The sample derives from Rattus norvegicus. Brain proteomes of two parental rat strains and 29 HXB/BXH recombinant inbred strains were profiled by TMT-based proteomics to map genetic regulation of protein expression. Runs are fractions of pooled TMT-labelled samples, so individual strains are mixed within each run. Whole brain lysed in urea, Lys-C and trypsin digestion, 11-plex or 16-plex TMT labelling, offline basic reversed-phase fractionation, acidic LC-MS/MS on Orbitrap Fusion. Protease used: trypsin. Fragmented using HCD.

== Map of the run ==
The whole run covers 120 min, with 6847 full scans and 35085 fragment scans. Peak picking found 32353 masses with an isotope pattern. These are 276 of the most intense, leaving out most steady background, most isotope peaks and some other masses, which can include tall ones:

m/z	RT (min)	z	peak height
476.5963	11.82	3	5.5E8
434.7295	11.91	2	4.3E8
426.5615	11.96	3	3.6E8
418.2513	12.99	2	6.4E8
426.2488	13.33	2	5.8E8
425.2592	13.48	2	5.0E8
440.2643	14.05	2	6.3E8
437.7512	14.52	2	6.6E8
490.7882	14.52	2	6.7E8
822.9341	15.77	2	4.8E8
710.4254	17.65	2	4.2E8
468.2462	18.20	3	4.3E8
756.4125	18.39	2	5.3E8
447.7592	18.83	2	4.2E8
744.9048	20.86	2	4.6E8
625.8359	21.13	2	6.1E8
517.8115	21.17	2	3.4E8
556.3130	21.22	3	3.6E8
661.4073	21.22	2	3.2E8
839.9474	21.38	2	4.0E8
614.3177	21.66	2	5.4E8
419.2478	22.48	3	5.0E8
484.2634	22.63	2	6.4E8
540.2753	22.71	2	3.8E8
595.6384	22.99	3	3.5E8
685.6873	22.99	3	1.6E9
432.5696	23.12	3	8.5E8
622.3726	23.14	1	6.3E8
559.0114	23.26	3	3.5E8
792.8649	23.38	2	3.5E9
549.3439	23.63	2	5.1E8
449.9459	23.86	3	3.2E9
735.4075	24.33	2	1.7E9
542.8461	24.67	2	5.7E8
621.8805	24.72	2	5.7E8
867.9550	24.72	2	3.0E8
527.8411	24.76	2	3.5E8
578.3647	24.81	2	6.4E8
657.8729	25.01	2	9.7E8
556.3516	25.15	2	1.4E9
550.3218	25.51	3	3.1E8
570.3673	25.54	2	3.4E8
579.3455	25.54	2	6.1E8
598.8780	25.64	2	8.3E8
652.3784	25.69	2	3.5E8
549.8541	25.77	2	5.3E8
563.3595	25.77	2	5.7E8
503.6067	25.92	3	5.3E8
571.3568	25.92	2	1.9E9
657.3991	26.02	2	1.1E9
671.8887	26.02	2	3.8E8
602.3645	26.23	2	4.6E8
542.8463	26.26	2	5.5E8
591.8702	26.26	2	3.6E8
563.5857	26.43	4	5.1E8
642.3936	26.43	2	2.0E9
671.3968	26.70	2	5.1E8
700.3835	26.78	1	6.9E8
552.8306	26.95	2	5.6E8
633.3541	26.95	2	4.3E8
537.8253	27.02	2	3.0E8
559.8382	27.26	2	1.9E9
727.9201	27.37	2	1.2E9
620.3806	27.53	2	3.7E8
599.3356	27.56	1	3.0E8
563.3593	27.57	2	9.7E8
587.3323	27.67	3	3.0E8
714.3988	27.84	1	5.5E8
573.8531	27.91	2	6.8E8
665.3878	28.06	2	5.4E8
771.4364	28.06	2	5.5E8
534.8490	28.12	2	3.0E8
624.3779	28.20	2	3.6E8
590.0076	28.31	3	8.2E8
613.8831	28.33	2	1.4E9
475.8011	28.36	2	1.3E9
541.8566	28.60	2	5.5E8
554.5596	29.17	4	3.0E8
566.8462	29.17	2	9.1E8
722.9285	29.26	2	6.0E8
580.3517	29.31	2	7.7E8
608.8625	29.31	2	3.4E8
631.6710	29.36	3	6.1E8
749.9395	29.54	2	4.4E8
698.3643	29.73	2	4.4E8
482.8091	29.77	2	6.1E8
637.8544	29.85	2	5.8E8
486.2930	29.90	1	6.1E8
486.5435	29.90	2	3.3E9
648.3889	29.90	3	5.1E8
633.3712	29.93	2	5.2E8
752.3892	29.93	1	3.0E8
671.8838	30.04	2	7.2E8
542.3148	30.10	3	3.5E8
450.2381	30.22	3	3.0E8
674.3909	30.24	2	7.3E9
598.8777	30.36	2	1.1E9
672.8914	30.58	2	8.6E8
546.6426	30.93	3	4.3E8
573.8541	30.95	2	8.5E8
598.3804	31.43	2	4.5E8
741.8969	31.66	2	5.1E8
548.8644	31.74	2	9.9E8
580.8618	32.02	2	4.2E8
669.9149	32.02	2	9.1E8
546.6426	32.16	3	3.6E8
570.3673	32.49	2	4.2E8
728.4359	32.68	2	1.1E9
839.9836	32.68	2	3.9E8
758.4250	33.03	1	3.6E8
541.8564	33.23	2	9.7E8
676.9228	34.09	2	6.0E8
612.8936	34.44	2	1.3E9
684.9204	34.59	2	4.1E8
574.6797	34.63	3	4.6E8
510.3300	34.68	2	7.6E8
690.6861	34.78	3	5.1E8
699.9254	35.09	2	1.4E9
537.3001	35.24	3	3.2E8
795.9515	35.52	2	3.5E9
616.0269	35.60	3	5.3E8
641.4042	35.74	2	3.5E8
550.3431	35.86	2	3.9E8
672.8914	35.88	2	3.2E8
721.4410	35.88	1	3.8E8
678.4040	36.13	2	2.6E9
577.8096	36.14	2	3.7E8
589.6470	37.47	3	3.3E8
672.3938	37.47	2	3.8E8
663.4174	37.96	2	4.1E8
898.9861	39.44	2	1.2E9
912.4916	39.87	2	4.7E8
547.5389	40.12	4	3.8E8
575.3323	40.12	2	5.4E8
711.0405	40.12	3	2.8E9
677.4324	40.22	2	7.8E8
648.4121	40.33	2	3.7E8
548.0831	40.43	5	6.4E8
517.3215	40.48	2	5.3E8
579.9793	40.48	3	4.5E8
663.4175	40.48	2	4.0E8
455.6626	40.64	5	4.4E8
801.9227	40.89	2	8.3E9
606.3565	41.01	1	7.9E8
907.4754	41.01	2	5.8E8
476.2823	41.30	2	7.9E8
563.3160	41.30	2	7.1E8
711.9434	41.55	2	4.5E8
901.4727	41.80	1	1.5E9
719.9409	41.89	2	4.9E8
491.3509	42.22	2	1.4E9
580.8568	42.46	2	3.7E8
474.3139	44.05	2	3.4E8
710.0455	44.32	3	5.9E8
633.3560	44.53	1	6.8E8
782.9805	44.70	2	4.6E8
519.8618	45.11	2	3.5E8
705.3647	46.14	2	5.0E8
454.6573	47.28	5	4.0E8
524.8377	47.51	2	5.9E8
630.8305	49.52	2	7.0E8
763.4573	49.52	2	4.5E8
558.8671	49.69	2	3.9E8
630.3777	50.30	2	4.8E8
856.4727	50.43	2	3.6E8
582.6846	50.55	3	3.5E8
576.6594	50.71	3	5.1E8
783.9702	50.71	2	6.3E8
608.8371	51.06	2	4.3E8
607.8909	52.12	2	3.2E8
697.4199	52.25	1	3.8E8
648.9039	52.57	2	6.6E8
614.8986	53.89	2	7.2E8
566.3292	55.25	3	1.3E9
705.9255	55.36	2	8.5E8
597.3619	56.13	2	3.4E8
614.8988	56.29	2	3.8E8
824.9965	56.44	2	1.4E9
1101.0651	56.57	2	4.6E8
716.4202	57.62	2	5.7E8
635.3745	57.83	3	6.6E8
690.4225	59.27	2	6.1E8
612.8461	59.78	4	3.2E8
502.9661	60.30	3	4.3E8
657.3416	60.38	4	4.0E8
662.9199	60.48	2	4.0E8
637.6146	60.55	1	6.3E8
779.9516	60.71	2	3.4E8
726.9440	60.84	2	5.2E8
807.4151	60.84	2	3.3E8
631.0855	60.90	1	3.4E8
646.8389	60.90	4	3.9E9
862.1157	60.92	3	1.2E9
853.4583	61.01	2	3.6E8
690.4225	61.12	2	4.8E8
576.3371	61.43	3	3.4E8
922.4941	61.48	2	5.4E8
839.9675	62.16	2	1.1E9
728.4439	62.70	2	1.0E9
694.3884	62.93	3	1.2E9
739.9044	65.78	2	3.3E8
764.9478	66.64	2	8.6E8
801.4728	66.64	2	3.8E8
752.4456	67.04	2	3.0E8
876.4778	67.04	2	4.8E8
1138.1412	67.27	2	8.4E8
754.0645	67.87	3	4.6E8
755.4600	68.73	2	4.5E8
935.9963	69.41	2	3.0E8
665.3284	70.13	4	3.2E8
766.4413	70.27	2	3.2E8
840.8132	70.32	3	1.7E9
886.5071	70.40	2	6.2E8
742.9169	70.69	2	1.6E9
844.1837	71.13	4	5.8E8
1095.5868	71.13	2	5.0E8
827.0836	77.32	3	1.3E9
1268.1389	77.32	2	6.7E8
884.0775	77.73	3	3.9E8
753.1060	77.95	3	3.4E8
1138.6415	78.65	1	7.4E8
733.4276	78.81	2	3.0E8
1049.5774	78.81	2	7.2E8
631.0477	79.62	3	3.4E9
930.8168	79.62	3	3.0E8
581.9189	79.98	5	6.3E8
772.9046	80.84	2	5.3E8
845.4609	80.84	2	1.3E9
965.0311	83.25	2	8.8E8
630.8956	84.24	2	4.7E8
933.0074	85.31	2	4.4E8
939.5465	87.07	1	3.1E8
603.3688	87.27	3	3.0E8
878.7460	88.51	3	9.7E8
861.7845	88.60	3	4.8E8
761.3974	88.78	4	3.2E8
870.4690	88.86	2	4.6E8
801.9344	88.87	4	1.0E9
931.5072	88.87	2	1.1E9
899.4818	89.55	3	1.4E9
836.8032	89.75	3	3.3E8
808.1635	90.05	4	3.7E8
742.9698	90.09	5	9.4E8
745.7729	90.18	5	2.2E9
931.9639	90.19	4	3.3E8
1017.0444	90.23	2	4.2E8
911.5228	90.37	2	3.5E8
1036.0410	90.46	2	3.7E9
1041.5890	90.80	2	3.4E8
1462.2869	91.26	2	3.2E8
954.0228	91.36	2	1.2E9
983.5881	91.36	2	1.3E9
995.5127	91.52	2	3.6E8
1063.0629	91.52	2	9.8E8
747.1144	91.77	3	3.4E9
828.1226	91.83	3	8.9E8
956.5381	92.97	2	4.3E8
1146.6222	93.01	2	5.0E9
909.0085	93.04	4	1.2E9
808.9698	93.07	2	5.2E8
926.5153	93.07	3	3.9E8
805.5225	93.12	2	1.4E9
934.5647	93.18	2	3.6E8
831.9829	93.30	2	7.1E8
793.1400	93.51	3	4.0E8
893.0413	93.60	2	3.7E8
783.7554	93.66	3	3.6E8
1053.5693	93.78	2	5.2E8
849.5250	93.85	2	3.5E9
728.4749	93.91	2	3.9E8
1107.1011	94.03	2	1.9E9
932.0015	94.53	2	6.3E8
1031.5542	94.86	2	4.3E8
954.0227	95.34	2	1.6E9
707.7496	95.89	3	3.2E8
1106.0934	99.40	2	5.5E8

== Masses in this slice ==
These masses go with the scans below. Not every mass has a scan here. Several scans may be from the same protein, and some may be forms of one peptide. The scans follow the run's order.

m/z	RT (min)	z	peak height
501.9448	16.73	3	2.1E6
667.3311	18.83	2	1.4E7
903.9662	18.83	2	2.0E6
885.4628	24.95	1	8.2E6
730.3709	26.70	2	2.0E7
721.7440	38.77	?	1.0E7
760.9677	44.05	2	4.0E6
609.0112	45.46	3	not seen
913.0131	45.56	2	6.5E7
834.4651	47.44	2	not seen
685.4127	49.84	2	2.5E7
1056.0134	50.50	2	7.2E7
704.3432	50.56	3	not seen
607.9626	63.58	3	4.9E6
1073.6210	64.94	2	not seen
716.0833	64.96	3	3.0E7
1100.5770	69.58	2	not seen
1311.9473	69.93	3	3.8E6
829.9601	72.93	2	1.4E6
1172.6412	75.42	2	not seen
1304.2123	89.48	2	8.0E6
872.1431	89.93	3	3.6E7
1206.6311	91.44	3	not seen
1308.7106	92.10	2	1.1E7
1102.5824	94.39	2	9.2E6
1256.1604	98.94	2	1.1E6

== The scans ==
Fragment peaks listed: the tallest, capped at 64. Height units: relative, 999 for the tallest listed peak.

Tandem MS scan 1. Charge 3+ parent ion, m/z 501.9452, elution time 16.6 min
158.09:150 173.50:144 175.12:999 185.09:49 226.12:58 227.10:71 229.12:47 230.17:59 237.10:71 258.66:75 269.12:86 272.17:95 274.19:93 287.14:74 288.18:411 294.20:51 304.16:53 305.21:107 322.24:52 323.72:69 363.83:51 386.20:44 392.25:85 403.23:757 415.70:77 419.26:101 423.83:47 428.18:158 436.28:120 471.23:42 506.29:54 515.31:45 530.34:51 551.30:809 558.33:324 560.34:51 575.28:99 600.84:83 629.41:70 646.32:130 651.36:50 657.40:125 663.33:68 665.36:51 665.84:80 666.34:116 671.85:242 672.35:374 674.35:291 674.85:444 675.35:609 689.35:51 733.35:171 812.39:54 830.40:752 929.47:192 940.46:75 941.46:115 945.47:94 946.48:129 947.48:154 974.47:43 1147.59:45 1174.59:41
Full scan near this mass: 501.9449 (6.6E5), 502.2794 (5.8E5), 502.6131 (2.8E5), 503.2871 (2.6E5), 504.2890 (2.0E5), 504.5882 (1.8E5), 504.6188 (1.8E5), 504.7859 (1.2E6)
Peak annotations: 175.12 (y1), 304.16 (y2), 403.23 (y3), 575.28 (y5), 646.32 (y6), 733.35 (y7), 830.40 (y8), 415.70 (y8++), 929.47 (y9), 419.26 (b1), 288.18 (b2++), 551.30 (b8++), 600.84 (b9++), 665.36 (b10++), 158.09 (y1-NH3), 287.14 (y2-NH3), 386.20 (y3-NH3), 812.39 (y8-H2O), 558.33 (b2-NH3), 657.40 (b3-NH3), 185.09 (internal PS), 229.12 (internal VE), 428.18 (internal PSAGD), 305.21 (cleaved tag)
Candidate peptides:
1) (tmtpro)-NRVPSAGDVER	very high, 99%

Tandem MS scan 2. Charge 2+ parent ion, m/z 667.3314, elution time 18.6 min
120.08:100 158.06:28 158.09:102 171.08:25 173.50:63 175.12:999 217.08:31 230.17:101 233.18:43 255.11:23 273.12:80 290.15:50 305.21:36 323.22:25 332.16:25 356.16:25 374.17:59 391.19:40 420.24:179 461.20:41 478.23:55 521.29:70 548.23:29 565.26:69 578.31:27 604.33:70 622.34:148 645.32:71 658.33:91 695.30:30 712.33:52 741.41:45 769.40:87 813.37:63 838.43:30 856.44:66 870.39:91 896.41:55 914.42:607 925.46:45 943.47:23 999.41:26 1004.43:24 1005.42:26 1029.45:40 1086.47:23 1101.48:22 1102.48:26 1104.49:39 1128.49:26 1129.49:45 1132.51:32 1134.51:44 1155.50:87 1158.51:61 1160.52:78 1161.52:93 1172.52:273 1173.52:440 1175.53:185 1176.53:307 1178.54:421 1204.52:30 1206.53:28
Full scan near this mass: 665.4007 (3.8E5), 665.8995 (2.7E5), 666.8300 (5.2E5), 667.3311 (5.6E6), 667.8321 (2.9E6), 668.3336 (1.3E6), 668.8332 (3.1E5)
Peak annotations: 175.12 (y1), 290.15 (y2), 391.19 (y3), 478.23 (y4), 565.26 (y5), 712.33 (y6), 813.37 (y7), 914.42 (y8), 420.24 (b1), 521.29 (b2), 622.34 (b3), 769.40 (b4), 856.44 (b5), 943.47 (b6), 158.09 (y1-NH3), 273.12 (y2-NH3), 374.17 (y3-NH3), 461.20 (y4-NH3), 548.23 (y5-NH3), 695.30 (y6-NH3), 896.41 (y8-H2O), 604.33 (b3-H2O), 838.43 (b5-H2O), 925.46 (b6-H2O), 741.41 (a4), 658.33 (parent-H2O++), 217.08 (internal TD), 120.08 (Imm-F), 305.21 (cleaved tag)
Candidate peptides:
1) (tmtpro)-DTTFSSTDR	very high, 99%

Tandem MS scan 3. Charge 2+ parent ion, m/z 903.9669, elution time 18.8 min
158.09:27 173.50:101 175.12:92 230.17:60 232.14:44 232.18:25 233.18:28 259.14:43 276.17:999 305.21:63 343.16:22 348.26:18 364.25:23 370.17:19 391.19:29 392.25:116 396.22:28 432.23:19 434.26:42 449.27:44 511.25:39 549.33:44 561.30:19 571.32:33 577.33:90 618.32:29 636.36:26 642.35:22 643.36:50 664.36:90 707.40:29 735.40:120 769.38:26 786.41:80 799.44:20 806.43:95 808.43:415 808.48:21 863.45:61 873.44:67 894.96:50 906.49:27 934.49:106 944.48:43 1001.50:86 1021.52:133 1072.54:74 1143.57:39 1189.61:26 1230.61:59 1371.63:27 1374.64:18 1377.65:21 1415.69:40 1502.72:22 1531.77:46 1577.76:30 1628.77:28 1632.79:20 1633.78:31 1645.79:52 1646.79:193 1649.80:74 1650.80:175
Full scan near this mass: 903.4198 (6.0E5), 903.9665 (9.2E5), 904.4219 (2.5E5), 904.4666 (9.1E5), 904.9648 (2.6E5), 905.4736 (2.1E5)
Peak annotations: 175.12 (y1), 276.17 (y2), 391.19 (y3), 561.30 (y5), 618.32 (y6), 786.41 (y8), 873.44 (y9), 944.48 (y10), 1001.50 (y11), 1072.54 (y12), 1143.57 (y13), 1230.61 (y14), 1415.69 (y16), 392.25 (b1), 449.27 (b2), 577.33 (b3), 664.36 (b4), 735.40 (b5), 806.43 (b6), 863.45 (b7), 934.49 (b8), 1021.52 (b9), 1189.61 (b11), 1531.77 (b15), 158.09 (y1-NH3), 259.14 (y2-NH3), 769.38 (y8-NH3), 364.25 (a1), 549.33 (a3), 636.36 (a4), 707.40 (a5), 906.49 (a8), 894.96 (parent-H2O++), 343.16 (internal GGID), 396.22 (internal PAGGI), 511.25 (internal PAGGID), 305.21 (cleaved tag)
Candidate peptides:
1) (tmtpro)-SGQSAAGASPAGGIDTR	very high, 99%

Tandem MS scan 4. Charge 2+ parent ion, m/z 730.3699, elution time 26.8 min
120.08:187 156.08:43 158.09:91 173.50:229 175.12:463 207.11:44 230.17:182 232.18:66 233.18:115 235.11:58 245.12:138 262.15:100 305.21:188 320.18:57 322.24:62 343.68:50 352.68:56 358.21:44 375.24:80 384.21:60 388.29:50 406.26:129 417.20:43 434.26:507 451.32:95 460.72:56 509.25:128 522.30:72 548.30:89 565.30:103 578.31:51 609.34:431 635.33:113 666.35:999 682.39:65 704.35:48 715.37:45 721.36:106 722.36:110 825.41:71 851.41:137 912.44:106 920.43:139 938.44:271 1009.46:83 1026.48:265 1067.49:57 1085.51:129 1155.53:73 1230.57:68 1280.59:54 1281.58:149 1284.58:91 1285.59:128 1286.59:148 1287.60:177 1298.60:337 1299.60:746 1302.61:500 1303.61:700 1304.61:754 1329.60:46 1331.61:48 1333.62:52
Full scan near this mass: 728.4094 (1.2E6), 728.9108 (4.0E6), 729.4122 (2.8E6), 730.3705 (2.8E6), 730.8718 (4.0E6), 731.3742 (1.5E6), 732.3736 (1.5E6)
Peak annotations: 175.12 (y1), 262.15 (y2), 375.24 (y3), 522.30 (y4), 609.34 (y5), 825.41 (y7), 912.44 (y8), 1026.48 (y9), 434.26 (b1), 548.30 (b2), 635.33 (b3), 722.36 (b4), 851.41 (b5), 938.44 (b6), 1085.51 (b7), 158.09 (y1-NH3), 245.12 (y2-NH3), 358.21 (y3-NH3), 1009.46 (y9-NH3), 704.35 (b4-H2O), 920.43 (b6-H2O), 1067.49 (b7-H2O), 406.26 (a1), 721.36 (parent-H2O++), 120.08 (Imm-F), 305.21 (cleaved tag)
Candidate peptides:
1) (tmtpro)-ENSSESFISR	very high, 99%

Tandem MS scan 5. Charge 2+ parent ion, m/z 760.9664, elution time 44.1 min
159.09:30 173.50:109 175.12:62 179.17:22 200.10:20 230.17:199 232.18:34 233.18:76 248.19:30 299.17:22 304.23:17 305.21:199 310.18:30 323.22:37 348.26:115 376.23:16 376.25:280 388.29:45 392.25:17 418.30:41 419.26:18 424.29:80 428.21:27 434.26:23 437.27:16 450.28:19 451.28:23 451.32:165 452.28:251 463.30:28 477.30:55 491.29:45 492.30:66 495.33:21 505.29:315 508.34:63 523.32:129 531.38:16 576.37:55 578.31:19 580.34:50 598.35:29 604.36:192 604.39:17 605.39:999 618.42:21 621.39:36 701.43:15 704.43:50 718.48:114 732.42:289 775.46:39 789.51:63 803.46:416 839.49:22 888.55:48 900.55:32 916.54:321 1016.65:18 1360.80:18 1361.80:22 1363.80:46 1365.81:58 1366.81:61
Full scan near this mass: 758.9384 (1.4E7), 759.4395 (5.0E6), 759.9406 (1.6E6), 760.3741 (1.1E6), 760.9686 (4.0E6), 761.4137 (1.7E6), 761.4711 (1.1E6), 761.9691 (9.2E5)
Peak annotations: 451.32 (y1), 508.34 (y2), 605.39 (y3), 718.48 (y4), 789.51 (y5), 1016.65 (y7), 376.25 (b1), 505.29 (b2), 604.36 (b3), 732.42 (b4), 803.46 (b5), 916.54 (b6), 900.55 (y6-NH3), 348.26 (a1), 477.30 (a2), 576.37 (a3), 704.43 (a4), 775.46 (a5), 888.55 (a6), 200.10 (internal QA), 299.17 (internal VQA), 428.21 (internal EVQA), 305.21 (cleaved tag)
Candidate peptides:
1) (tmtpro)-AEVQALPGK(tmtpro)	very high, 99%

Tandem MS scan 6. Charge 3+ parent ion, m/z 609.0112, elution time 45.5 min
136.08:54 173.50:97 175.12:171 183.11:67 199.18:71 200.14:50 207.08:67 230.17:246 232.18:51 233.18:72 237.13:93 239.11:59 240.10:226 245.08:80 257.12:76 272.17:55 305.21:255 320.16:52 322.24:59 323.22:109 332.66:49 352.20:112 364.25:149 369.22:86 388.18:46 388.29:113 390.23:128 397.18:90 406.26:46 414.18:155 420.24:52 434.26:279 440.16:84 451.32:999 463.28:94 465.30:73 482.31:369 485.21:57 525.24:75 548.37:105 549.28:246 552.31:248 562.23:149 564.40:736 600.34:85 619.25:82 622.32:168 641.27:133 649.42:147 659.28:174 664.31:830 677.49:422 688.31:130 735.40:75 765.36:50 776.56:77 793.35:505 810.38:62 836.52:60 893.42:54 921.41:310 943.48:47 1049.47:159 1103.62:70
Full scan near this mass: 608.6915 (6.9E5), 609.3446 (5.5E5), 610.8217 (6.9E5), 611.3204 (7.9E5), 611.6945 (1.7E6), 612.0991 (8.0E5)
Peak annotations: 451.32 (y1), 564.40 (y2), 677.49 (y3), 776.56 (y4), 434.26 (b1), 549.28 (b2), 664.31 (b3), 793.35 (b4), 921.41 (b5), 1049.47 (b6), 406.26 (a1), 765.36 (a4), 893.42 (a5), 245.08 (internal DE), 257.12 (internal QQ), 305.21 (cleaved tag)
Candidate peptides:
1) (tmtpro)-EDDEQQVIIK(tmtpro)	very high, 99%

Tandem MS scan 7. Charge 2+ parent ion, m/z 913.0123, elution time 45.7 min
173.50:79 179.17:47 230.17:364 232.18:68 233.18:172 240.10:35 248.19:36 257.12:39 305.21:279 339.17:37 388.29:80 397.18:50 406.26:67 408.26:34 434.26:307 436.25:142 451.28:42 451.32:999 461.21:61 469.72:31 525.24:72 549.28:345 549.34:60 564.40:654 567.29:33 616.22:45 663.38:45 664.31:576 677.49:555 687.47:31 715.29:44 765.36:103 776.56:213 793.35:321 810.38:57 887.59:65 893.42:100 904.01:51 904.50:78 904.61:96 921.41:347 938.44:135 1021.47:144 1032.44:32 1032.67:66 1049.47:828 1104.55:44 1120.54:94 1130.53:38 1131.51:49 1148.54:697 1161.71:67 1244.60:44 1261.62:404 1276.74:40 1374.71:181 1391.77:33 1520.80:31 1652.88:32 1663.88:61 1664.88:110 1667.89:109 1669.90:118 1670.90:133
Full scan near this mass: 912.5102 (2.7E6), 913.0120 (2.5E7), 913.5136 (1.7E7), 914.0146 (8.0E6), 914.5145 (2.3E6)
The same neutral mass as scan 6, in a different charge state and at about the same time. Recurring here: scan 6's b3, b4, b5, b6, y1, y2, y3 and y4.
Peak annotations: 451.32 (y1), 564.40 (y2), 677.49 (y3), 776.56 (y4), 904.61 (y5), 1032.67 (y6), 1161.71 (y7), 1276.74 (y8), 1391.77 (y9), 434.26 (b1), 549.28 (b2), 664.31 (b3), 793.35 (b4), 921.41 (b5), 1049.47 (b6), 1148.54 (b7), 1261.62 (b8), 1374.71 (b9), 887.59 (y5-NH3), 1032.44 (b6-NH3), 1130.53 (b7-H2O), 1131.51 (b7-NH3), 1244.60 (b8-NH3), 406.26 (a1), 765.36 (a4), 893.42 (a5), 1021.47 (a6), 1120.54 (a7), 904.01 (parent-H2O++), 904.50 (parent-NH3++), 257.12 (internal QQ), 305.21 (cleaved tag)
Candidate peptides:
1) (tmtpro)-EDDEQQVIIK(tmtpro)	very high, 99%

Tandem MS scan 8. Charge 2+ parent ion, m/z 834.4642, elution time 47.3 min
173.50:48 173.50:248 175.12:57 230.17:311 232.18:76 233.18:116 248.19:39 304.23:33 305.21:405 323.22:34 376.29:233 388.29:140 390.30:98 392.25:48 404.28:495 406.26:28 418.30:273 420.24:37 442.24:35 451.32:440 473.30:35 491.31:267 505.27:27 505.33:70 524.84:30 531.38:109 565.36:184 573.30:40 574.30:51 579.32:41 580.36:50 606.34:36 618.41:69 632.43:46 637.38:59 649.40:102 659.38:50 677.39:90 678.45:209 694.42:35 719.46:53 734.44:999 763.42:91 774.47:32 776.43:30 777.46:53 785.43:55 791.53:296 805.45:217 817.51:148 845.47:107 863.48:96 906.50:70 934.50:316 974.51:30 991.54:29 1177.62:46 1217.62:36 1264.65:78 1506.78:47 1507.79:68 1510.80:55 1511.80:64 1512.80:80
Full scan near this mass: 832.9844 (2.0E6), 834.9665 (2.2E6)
Peak annotations: 451.32 (y1), 580.36 (y2), 637.38 (y3), 734.44 (y4), 863.48 (y5), 991.54 (y6), 1177.62 (y7), 1264.65 (y8), 404.28 (b1), 491.31 (b2), 677.39 (b3), 805.45 (b4), 934.50 (b5), 1217.62 (b8), 845.47 (y5-H2O), 974.51 (y6-NH3), 473.30 (b2-H2O), 659.38 (b3-H2O), 376.29 (a1), 649.40 (a3), 777.46 (a4), 906.50 (a5), 305.21 (cleaved tag)
Candidate peptides:
1) (tmtpro)-VSWQEPGEK(tmtpro)	very high, 99%

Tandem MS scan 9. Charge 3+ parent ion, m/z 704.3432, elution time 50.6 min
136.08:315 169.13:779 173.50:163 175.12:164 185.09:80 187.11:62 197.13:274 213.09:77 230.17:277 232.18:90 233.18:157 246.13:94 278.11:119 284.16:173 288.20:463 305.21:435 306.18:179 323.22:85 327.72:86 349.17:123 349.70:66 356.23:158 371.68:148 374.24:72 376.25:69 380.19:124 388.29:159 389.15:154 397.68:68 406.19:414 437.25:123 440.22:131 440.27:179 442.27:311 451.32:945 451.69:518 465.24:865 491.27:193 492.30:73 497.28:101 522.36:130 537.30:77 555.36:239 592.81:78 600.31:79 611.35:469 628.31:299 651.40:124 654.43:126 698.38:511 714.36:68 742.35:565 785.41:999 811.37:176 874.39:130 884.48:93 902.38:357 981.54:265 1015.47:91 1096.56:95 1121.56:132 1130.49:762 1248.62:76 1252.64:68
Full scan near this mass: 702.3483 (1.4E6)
Peak annotations: 451.32 (y1), 611.35 (y2), 306.18 (y2++), 698.38 (y3), 349.70 (y3++), 785.41 (y4), 884.48 (y5), 981.54 (y6), 491.27 (y6++), 1096.56 (y7), 465.24 (b1), 628.31 (b2), 742.35 (b3), 902.38 (b4), 1015.47 (b5), 1130.49 (b6), 437.25 (a1), 600.31 (a2), 714.36 (a3), 874.39 (a4), 169.13 (internal PV-CO), 185.09 (internal DP-CO), 187.11 (internal VS), 197.13 (internal PV), 213.09 (internal DP), 278.11 (internal YN), 284.16 (internal PVS), 389.15 (internal C(cam)LD), 136.08 (Imm-Y), 305.21 (cleaved tag)
Candidate peptides:
1) (tmtpro)-C(cam)YNC(cam)LDPVSSC(cam)K(tmtpro)	very high, 99%

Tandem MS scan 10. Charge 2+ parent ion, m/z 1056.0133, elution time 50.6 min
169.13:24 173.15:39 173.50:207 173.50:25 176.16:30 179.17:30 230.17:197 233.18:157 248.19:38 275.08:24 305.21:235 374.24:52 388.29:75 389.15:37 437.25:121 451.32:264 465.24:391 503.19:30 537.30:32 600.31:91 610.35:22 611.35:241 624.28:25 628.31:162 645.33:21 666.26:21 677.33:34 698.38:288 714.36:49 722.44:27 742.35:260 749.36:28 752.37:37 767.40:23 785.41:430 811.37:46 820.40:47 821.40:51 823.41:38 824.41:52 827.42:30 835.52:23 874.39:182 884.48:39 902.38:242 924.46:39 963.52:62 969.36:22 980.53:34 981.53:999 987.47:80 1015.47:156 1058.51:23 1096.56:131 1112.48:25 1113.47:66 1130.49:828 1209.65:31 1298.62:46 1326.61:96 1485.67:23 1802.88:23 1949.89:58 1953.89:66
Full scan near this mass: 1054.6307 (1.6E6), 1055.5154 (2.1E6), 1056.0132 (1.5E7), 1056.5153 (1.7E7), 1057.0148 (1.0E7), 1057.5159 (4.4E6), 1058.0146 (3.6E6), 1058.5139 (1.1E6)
The same neutral mass as scan 9, at another charge and at about the same time. The peaks in common include that scan's b6, y1, y2, y3, y4, y5, y6 and y7.
Peak annotations: 451.32 (y1), 611.35 (y2), 698.38 (y3), 785.41 (y4), 884.48 (y5), 981.53 (y6), 1096.56 (y7), 1209.65 (y8), 465.24 (b1), 628.31 (b2), 742.35 (b3), 902.38 (b4), 1015.47 (b5), 1130.49 (b6), 1326.61 (b8), 767.40 (y4-H2O), 963.52 (y6-H2O), 1112.48 (b6-H2O), 1113.47 (b6-NH3), 437.25 (a1), 600.31 (a2), 714.36 (a3), 874.39 (a4), 987.47 (a5), 1298.62 (a8), 275.08 (internal NC(cam)), 389.15 (internal C(cam)LD), 503.19 (internal NC(cam)LD), 305.21 (cleaved tag)
Candidate peptides:
1) (tmtpro)-C(cam)YNC(cam)LDPVSSC(cam)K(tmtpro)	very high, 99%

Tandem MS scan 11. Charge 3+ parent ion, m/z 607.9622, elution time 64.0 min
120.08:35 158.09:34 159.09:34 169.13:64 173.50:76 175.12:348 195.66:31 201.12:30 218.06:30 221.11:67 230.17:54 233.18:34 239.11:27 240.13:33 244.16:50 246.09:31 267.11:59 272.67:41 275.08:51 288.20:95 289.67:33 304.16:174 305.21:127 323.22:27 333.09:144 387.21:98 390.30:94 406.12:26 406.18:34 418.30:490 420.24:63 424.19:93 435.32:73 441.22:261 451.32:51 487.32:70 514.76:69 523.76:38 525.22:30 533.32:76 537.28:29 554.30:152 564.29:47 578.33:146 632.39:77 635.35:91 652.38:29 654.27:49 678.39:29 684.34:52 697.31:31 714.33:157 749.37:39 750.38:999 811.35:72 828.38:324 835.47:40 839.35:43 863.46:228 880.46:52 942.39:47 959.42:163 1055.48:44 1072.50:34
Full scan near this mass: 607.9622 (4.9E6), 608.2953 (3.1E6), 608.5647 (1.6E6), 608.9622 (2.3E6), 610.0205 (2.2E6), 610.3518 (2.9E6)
Peak annotations: 175.12 (y1), 304.16 (y2), 441.22 (y3), 221.11 (y3++), 554.30 (y4), 714.33 (y5), 828.38 (y6), 959.42 (y7), 1072.50 (y8), 418.30 (b1), 578.33 (b2), 635.35 (b3), 750.38 (b4), 863.46 (b5), 158.09 (y1-NH3), 424.19 (y3-NH3), 537.28 (y4-NH3), 697.31 (y5-NH3), 811.35 (y6-NH3), 406.18 (y6-NH3++), 942.39 (y7-NH3), 1055.48 (y8-NH3), 390.30 (a1), 835.47 (a5), 218.06 (internal C(cam)G), 239.11 (internal HE-CO), 246.09 (internal MN), 267.11 (internal HE), 275.08 (internal NC(cam)), 333.09 (internal C(cam)GD), 406.12 (internal MNC(cam)), 525.22 (internal NC(cam)LH), 305.21 (cleaved tag)
Candidate peptides:
1) (tmtpro)-LC(cam)GDLMNC(cam)LHER	very high, 99%

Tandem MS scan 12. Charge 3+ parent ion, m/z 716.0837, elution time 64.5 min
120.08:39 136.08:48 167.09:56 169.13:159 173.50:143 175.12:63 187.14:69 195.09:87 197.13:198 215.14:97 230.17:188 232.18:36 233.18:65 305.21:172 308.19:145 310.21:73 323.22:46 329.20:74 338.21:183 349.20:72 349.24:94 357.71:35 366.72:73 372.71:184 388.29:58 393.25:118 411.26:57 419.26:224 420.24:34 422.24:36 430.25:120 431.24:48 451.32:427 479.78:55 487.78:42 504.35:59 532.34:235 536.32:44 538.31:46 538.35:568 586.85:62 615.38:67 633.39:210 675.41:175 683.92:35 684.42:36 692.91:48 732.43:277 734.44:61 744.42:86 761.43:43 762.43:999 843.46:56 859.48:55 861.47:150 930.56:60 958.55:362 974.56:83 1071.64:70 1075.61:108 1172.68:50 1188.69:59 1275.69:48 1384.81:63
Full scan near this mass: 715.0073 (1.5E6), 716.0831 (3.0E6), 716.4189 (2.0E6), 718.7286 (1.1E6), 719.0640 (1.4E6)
Peak annotations: 451.32 (y1), 538.35 (y2), 675.41 (y3), 338.21 (y3++), 732.43 (y4), 366.72 (y4++), 861.47 (y5), 431.24 (y5++), 974.56 (y6), 487.78 (y6++), 1075.61 (y7), 538.31 (y7++), 1188.69 (y8), 1384.81 (y10), 692.91 (y10++), 419.26 (b1), 532.34 (b2), 633.39 (b3), 762.43 (b4), 859.48 (b5), 958.55 (b6), 1071.64 (b7), 1172.68 (b8), 329.20 (y3-H2O++), 357.71 (y4-H2O++), 843.46 (y5-H2O), 422.24 (y5-H2O++), 615.38 (b3-H2O), 744.42 (b4-H2O), 504.35 (a2), 734.44 (a4), 930.56 (a6), 167.09 (internal GH-CO), 169.13 (internal PV-CO), 187.14 (internal IT-CO), 195.09 (internal GH), 197.13 (internal PV), 215.14 (internal IT), 310.21 (internal PVI), 411.26 (internal PVIT), 305.21 (cleaved tag)
Candidate peptides:
1) (tmtpro)-NITEPVITLEGHSK(tmtpro)	very high, 99%

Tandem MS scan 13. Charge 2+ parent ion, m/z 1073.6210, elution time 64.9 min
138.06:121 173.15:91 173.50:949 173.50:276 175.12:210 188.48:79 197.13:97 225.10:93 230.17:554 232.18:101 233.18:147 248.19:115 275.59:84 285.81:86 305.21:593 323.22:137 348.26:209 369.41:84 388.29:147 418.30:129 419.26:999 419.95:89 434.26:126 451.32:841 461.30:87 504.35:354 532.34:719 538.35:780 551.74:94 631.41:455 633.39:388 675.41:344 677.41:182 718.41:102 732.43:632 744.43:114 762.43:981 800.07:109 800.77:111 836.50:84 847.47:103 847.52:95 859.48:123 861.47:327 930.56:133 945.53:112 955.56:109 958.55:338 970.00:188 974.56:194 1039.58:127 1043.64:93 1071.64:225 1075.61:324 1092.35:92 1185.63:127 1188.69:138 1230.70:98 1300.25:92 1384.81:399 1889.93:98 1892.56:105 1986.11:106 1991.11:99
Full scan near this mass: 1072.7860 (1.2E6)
The same neutral mass as scan 12, at another charge and at about the same time. Recurring here: scan 12's y2, y3, y4, y5, y6, y7, y8 and y10.
Peak annotations: 451.32 (y1), 538.35 (y2), 675.41 (y3), 732.43 (y4), 861.47 (y5), 974.56 (y6), 1075.61 (y7), 1188.69 (y8), 1384.81 (y10), 419.26 (b1), 532.34 (b2), 633.39 (b3), 762.43 (b4), 859.48 (b5), 958.55 (b6), 1071.64 (b7), 744.43 (b4-H2O), 504.35 (a2), 930.56 (a6), 1043.64 (a7), 197.13 (internal PV), 225.10 (internal HS), 305.21 (cleaved tag)
Candidate peptides:
1) (tmtpro)-NITEPVITLEGHSK(tmtpro)	very high, 99%

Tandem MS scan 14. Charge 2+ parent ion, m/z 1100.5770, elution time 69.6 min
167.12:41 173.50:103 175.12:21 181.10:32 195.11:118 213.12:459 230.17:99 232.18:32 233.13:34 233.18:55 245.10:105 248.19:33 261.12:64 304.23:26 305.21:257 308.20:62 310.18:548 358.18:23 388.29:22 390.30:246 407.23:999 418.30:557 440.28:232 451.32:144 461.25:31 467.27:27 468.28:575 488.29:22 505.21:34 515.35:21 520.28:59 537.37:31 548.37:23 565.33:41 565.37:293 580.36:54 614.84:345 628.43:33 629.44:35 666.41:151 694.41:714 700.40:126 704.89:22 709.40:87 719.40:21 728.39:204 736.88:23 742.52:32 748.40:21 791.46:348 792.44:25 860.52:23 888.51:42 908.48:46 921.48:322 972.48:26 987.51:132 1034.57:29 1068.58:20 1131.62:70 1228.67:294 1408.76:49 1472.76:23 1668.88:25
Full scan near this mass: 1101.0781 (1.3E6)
Peak annotations: 451.32 (y1), 580.36 (y2), 709.40 (y3), 921.48 (y5), 1034.57 (y6), 1131.62 (y7), 1228.67 (y8), 614.84 (y8++), 1472.76 (y10), 736.88 (y10++), 468.28 (b1), 565.33 (b2), 728.39 (b3), 972.48 (b5), 1408.76 (y10-CH4SO), 704.89 (y10-CH4SO++), 1668.88 (y12-CH4SO), 908.48 (b5-CH4SO), 440.28 (a1), 700.40 (a3), 1068.58 (parent-CH4SO++), 308.20 (internal PPL), 358.18 (internal PYP), 505.21 (internal PYPM(ox)), 520.28 (internal PPLPD), 305.21 (cleaved tag)
Candidate peptides:
1) (tmtpro)-YPYPM(ox)PPLPDEEK(tmtpro)	very high, 99%

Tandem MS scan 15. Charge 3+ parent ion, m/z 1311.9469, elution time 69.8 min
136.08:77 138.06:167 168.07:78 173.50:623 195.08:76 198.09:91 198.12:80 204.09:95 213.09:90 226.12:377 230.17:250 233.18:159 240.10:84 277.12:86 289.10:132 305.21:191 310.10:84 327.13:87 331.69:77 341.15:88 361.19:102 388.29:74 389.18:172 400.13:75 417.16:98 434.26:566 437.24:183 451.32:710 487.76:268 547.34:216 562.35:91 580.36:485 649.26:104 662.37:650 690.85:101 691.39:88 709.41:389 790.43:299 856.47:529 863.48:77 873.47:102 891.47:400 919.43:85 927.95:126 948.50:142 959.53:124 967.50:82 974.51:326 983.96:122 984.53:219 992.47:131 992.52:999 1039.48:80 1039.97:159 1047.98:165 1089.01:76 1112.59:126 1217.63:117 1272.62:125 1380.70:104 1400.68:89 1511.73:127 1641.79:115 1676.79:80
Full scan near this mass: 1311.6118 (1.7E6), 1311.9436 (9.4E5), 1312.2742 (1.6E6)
Peak annotations: 451.32 (y1), 580.36 (y2), 709.41 (y3), 856.47 (y4), 984.53 (y5), 1112.59 (y6), 1272.62 (y7), 1400.68 (y8), 1676.79 (y10), 434.26 (b1), 547.34 (b2), 662.37 (b3), 790.43 (b4), 891.47 (b5), 992.52 (b6), 1217.63 (b8), 1380.70 (b9), 1511.73 (b10), 562.35 (y2-H2O), 691.39 (y3-H2O), 967.50 (y5-NH3), 873.47 (b5-H2O), 974.51 (b6-H2O), 863.48 (a5), 198.12 (internal PQ-CO), 226.12 (internal PQ), 277.12 (internal FE), 289.10 (internal QC(cam)), 389.18 (internal PQY), 417.16 (internal QC(cam)Q), 649.26 (internal PQYME), 136.08 (Imm-Y), 305.21 (cleaved tag)
Candidate peptides:
1) (tmtpro)-ELDQTTPQYMENM(ox)EQVFEQC(cam)QQFEEK(tmtpro)	moderate, 75%
2) (tmtpro)-ELDQTTPQYM(ox)ENMEQVFEQC(cam)QQFEEK(tmtpro)	very low, 20%

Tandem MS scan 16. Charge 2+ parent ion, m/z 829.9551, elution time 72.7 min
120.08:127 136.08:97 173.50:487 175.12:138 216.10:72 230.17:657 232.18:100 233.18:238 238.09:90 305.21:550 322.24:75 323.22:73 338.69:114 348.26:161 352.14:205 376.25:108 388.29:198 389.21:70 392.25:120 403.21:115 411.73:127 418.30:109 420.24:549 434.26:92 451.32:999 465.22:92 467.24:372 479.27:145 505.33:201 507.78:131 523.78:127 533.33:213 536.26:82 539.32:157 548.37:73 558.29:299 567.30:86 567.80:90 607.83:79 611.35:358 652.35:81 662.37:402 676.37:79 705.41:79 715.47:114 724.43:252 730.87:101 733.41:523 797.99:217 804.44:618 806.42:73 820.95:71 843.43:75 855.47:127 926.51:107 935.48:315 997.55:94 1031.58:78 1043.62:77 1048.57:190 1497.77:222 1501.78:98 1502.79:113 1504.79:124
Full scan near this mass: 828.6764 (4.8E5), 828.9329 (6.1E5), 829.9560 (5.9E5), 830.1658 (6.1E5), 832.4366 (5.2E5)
Peak annotations: 451.32 (y1), 611.35 (y2), 724.43 (y3), 855.47 (y4), 926.51 (y5), 997.55 (y6), 420.24 (b1), 533.33 (b2), 662.37 (b3), 733.41 (b4), 804.44 (b5), 935.48 (b6), 1048.57 (b7), 392.25 (a1), 505.33 (a2), 705.41 (a4), 820.95 (parent-H2O++), 305.21 (cleaved tag)
Candidate peptides:
1) (tmtpro)-DLEAAMLC(cam)K(tmtpro)	very high, 99%

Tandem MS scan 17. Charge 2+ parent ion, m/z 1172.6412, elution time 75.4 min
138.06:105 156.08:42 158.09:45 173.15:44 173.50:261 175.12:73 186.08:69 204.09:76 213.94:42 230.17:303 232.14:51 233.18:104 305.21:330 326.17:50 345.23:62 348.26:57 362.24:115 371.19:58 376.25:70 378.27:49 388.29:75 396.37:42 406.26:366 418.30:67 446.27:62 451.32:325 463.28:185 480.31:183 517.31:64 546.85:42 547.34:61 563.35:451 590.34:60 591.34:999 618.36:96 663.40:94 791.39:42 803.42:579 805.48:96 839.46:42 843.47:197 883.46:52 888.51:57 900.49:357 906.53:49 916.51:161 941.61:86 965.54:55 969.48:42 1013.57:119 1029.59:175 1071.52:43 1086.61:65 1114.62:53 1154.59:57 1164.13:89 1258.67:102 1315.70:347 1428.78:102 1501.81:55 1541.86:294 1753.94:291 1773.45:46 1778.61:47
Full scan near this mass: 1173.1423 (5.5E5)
Peak annotations: 175.12 (y1), 232.14 (y2), 345.23 (y3), 446.27 (y4), 517.31 (y5), 618.36 (y6), 843.47 (y9), 900.49 (y10), 1013.57 (y11), 1114.62 (y12), 1258.67 (y14), 1315.70 (y15), 1428.78 (y16), 1541.86 (y17), 1753.94 (y19), 406.26 (b1), 463.28 (b2), 591.34 (b3), 803.42 (b5), 916.51 (b6), 1029.59 (b7), 1086.61 (b8), 1501.81 (b13), 158.09 (y1-NH3), 883.46 (y10-NH3), 378.27 (a1), 563.35 (a3), 888.51 (a6), 1164.13 (parent-NH3++), 326.17 (internal PDL), 305.21 (cleaved tag)
Candidate peptides:
1) (tmtpro)-TGQPDLLGSGTLGPGATATLGR	very high, 99%

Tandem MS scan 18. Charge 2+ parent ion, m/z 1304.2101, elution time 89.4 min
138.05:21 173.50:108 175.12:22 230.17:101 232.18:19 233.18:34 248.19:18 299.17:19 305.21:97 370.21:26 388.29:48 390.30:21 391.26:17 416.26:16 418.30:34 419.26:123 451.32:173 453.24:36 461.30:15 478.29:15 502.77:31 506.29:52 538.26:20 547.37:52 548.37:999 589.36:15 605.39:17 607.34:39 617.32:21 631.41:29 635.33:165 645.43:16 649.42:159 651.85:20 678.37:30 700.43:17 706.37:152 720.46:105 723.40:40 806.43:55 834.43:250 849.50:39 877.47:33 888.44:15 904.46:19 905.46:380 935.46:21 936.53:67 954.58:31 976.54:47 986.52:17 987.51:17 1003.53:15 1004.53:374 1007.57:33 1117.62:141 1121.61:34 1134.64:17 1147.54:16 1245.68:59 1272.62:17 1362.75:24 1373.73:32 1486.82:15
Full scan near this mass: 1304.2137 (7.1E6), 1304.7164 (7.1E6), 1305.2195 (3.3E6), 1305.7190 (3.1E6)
Peak annotations: 451.32 (y1), 548.37 (y2), 649.42 (y3), 720.46 (y4), 849.50 (y5), 936.53 (y6), 1007.57 (y7), 1121.61 (y8), 1362.75 (y11), 419.26 (b1), 506.29 (b2), 635.33 (b3), 706.37 (b4), 834.43 (b5), 905.46 (b6), 1004.53 (b7), 1117.62 (b8), 1245.68 (b9), 1373.73 (b11), 1486.82 (b12), 631.41 (y3-H2O), 617.32 (b3-H2O), 888.44 (b6-NH3), 986.52 (b7-H2O), 987.51 (b7-NH3), 391.26 (a1), 478.29 (a2), 607.34 (a3), 678.37 (a4), 806.43 (a5), 877.47 (a6), 976.54 (a7), 299.17 (internal QAV), 370.21 (internal AQAV), 305.21 (cleaved tag)
Candidate peptides:
1) (tmtpro)-NSEAQAVIQGALNASEATPK(tmtpro)	very high, 99%

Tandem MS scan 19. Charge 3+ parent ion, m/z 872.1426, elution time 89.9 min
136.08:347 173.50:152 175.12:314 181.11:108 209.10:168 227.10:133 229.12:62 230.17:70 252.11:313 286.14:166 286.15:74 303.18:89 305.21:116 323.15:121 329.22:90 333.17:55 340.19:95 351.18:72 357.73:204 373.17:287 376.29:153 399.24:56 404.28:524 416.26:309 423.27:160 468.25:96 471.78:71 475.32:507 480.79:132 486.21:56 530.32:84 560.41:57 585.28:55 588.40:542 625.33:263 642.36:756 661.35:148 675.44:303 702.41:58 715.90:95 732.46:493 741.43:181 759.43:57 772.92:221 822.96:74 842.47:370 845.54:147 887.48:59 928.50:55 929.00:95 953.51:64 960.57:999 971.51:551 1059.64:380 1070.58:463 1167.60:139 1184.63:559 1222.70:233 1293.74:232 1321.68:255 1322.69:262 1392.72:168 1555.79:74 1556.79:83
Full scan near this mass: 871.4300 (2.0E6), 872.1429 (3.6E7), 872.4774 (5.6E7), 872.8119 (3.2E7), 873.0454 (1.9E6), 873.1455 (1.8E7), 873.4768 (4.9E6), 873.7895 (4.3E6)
Peak annotations: 175.12 (y1), 303.18 (y2), 416.26 (y3), 642.36 (y5), 741.43 (y6), 842.47 (y7), 971.51 (y8), 1070.58 (y9), 1184.63 (y10), 1321.68 (y11), 661.35 (y11++), 1392.72 (y12), 1555.79 (y13), 404.28 (b1), 475.32 (b2), 588.40 (b3), 675.44 (b4), 732.46 (b5), 845.54 (b6), 960.57 (b7), 1059.64 (b8), 1222.70 (b9), 1293.74 (b10), 715.90 (b11++), 772.92 (b12++), 286.15 (y2-NH3), 399.24 (y3-NH3), 625.33 (y5-NH3), 953.51 (y8-H2O), 1167.60 (y10-NH3), 928.50 (b15-H2O++), 929.00 (b15-NH3++), 376.29 (a1), 560.41 (a3), 181.11 (internal AH-CO), 209.10 (internal AH), 227.10 (internal PE), 229.12 (internal LD), 252.11 (internal HN), 286.14 (internal GLD), 323.15 (internal AHN), 340.19 (internal PEL), 351.18 (internal HNV), 373.17 (internal SGLD), 468.25 (internal PELQ), 486.21 (internal YAHN), 136.08 (Imm-Y), 305.21 (cleaved tag), 1322.69 (y11 isotope), 1556.79 (y13 isotope)
Candidate peptides:
1) (tmtpro)-VALSGLDVYAHNVETVPELQR	very high, 99%

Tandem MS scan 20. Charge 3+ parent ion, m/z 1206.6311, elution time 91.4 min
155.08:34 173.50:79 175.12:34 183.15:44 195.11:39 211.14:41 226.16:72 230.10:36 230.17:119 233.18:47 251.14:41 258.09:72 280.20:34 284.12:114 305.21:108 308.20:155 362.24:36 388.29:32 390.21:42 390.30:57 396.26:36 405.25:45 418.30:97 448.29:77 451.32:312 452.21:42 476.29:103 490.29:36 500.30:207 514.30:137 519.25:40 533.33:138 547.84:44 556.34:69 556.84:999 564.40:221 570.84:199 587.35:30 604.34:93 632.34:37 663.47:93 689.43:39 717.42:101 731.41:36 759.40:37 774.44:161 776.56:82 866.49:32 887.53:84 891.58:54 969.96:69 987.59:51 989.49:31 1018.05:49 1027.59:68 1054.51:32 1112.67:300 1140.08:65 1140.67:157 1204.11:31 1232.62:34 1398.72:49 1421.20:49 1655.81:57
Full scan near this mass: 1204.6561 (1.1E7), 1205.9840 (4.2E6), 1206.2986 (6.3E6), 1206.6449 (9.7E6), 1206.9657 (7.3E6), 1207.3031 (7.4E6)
Peak annotations: 175.12 (y1), 390.21 (y3), 519.25 (y4), 632.34 (y5), 731.41 (y6), 989.49 (y8), 1398.72 (y12), 1655.81 (y14), 969.96 (y17++), 362.24 (b1), 490.29 (b3), 604.34 (b5), 717.42 (b6), 774.44 (b7), 887.53 (b8), 1027.59 (b10-CH4SO), 1140.67 (b11-CH4SO), 689.43 (a6), 305.21 (cleaved tag)
Candidate peptides:
1) (tmtpro)-GGAGGLGIM(ox)GLPPLPAPGEPC(cam)PLAQEEVIETNR	high, 90%

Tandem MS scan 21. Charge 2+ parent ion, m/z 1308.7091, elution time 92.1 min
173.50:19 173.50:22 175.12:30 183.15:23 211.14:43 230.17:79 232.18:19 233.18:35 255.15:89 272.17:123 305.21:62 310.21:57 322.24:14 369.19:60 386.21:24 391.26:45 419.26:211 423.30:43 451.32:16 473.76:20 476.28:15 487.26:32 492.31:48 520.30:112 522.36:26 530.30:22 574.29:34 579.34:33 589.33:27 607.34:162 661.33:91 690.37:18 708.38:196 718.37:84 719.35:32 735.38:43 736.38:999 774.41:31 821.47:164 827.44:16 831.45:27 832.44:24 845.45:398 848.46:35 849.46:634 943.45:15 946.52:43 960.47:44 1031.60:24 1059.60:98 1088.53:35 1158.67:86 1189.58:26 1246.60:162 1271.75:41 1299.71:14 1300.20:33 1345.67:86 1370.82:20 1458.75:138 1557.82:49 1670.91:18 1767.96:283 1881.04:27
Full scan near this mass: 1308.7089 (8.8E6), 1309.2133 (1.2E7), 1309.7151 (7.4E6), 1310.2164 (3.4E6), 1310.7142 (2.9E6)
Peak annotations: 175.12 (y1), 272.17 (y2), 386.21 (y3), 487.26 (y4), 574.29 (y5), 661.33 (y6), 774.41 (y7), 845.45 (y8), 960.47 (y9), 1088.53 (y10), 1189.58 (y11), 1246.60 (y12), 1345.67 (y13), 1458.75 (y14), 1557.82 (y15), 1670.91 (y16), 1767.96 (y17), 1881.04 (y18), 419.26 (b1), 520.30 (b2), 607.34 (b3), 736.38 (b4), 849.46 (b5), 946.52 (b6), 1059.60 (b7), 1158.67 (b8), 1271.75 (b9), 1370.82 (b10), 255.15 (y2-NH3), 369.19 (y3-NH3), 827.44 (y8-H2O), 943.45 (y9-NH3), 589.33 (b3-H2O), 718.37 (b4-H2O), 719.35 (b4-NH3), 831.45 (b5-H2O), 832.44 (b5-NH3), 391.26 (a1), 492.31 (a2), 579.34 (a3), 708.38 (a4), 821.47 (a5), 1031.60 (a7), 1299.71 (parent-H2O++), 1300.20 (parent-NH3++), 183.15 (internal IP-CO), 211.14 (internal IP), 310.21 (internal PLV), 423.30 (internal IPLV), 522.36 (internal PLVLV), 305.21 (cleaved tag)
Candidate peptides:
1) (tmtpro)-NTSEIPLVLVGTQDAISSTNPR	very high, 99%

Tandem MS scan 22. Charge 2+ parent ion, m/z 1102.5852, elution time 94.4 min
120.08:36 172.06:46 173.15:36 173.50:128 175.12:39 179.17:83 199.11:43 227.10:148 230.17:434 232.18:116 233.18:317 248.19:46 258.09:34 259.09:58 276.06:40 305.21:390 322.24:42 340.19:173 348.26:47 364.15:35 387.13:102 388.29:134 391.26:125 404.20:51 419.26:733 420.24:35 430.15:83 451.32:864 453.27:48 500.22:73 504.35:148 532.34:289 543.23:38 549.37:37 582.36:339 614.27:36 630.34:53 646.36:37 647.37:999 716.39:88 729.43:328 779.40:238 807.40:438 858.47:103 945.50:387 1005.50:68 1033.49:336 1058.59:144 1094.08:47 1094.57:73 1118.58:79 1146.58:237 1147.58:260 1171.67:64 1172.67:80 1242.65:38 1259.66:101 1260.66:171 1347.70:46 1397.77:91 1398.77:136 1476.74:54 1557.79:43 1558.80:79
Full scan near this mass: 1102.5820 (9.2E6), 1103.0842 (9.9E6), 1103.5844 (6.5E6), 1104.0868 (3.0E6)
Peak annotations: 451.32 (y1), 582.36 (y2), 729.43 (y3), 858.47 (y4), 945.50 (y5), 1058.59 (y6), 1171.67 (y7), 1397.77 (y9), 1557.79 (y10), 779.40 (y10++), 419.26 (b1), 532.34 (b2), 647.37 (b3), 807.40 (b4), 1033.49 (b6), 1146.58 (b7), 1259.66 (b8), 630.34 (b3-NH3), 391.26 (a1), 504.35 (a2), 1005.50 (a6), 1118.58 (a7), 199.11 (internal PE-CO), 227.10 (internal PE), 258.09 (internal C(cam)P), 276.06 (internal DC(cam)), 340.19 (internal PEL), 364.15 (internal SEF), 387.13 (internal C(cam)PE), 453.27 (internal PELI), 500.22 (internal C(cam)PEL), 120.08 (Imm-F), 305.21 (cleaved tag), 1147.58 (b7 isotope), 1172.67 (y7 isotope), 1398.77 (y9 isotope), 1558.80 (y10 isotope)
Candidate peptides:
1) (tmtpro)-NLDC(cam)PELISEFMK(tmtpro)	very high, 99%

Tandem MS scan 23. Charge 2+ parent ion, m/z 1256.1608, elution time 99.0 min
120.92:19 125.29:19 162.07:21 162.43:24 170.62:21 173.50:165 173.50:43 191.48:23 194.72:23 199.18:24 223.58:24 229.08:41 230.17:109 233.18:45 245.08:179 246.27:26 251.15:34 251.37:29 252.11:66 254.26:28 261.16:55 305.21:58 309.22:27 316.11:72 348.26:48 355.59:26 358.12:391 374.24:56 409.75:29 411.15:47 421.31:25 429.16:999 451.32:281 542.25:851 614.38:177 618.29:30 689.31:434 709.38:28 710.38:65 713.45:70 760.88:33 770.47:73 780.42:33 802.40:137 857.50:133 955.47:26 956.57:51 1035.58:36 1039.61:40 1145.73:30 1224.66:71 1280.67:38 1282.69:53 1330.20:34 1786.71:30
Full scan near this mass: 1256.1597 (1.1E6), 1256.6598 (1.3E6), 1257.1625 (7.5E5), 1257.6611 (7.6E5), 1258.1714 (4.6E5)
Peak annotations: 451.32 (y1), 614.38 (y2), 713.45 (y3), 770.47 (y4), 857.50 (y5), 956.57 (y6), 229.08 (b2), 358.12 (b3), 429.16 (b4), 542.25 (b5), 689.31 (b6), 802.40 (b7), 1039.61 (y7-CH4SO), 1282.69 (y9-CH4SO), 411.15 (b4-H2O), 245.08 (internal DE), 251.15 (internal LH), 252.11 (internal HN), 261.16 (internal LF), 316.11 (internal DEA), 374.24 (internal LFL), 305.21 (cleaved tag)
Candidate peptides:
1) (ac)-ADEALFLLLHNEM(ox)VSGVYK(tmtpro)	very high, 99%

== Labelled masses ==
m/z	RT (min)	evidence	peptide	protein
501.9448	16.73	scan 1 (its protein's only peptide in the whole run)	(tmtpro)-NRVPSAGDVER	Tomm34 (rests on one peptide)
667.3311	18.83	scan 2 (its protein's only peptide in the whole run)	(tmtpro)-DTTFSSTDR	Omg (rests on one peptide)
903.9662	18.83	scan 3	(tmtpro)-SGQSAAGASPAGGIDTR	Flna
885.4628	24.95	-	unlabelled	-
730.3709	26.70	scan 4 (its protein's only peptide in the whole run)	(tmtpro)-ENSSESFISR	Ankfy1 (rests on one peptide)
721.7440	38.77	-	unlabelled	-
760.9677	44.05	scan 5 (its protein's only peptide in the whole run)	(tmtpro)-AEVQALPGK(tmtpro)	Erich5 (rests on one peptide)
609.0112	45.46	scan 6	(tmtpro)-EDDEQQVIIK(tmtpro)	Dmxl2
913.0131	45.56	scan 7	(tmtpro)-EDDEQQVIIK(tmtpro)	Dmxl2
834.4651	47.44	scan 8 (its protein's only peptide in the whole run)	(tmtpro)-VSWQEPGEK(tmtpro)	Sdk2 (rests on one peptide)
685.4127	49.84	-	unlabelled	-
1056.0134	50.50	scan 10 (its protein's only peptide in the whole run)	(tmtpro)-C(cam)YNC(cam)LDPVSSC(cam)K(tmtpro)	Cd59 (rests on one peptide)
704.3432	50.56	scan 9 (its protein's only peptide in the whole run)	(tmtpro)-C(cam)YNC(cam)LDPVSSC(cam)K(tmtpro)	Cd59 (rests on one peptide)
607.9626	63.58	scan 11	(tmtpro)-LC(cam)GDLMNC(cam)LHER	Pacsin2
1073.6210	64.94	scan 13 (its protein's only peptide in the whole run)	(tmtpro)-NITEPVITLEGHSK(tmtpro)	Coro6 (rests on one peptide)
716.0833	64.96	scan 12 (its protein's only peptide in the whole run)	(tmtpro)-NITEPVITLEGHSK(tmtpro)	Coro6 (rests on one peptide)
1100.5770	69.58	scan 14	(tmtpro)-YPYPM(ox)PPLPDEEK(tmtpro)	Adam22
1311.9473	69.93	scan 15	(tmtpro)-ELDQTTPQYMENM(ox)EQVFEQC(cam)QQFEEK(tmtpro) (site uncertain)	Pacsin2
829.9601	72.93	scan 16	(tmtpro)-DLEAAMLC(cam)K(tmtpro)	Mical3
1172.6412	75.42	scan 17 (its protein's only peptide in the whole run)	(tmtpro)-TGQPDLLGSGTLGPGATATLGR	Eva1b (rests on one peptide)
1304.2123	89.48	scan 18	(tmtpro)-NSEAQAVIQGALNASEATPK(tmtpro)	Nav1
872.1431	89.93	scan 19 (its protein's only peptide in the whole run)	(tmtpro)-VALSGLDVYAHNVETVPELQR	Lias (rests on one peptide)
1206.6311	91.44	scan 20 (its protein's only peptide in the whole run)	(tmtpro)-GGAGGLGIM(ox)GLPPLPAPGEPC(cam)PLAQEEVIETNR	Kcnc3 (rests on one peptide)
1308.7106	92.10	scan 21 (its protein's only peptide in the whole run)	(tmtpro)-NTSEIPLVLVGTQDAISSTNPR	Agap1 (rests on one peptide)
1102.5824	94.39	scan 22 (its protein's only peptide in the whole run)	(tmtpro)-NLDC(cam)PELISEFMK(tmtpro)	Cbx5 (rests on one peptide)
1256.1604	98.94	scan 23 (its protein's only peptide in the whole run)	(ac)-ADEALFLLLHNEM(ox)VSGVYK(tmtpro)	Trappc6b (rests on one peptide)

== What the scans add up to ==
- Scans 11 and 15: 2 peptides of Protein kinase C and casein kinase substrate in neurons 2 protein (Pacsin2, Q9QY17). These scans cover residues 37-48 and 214-239 of its 488 residues.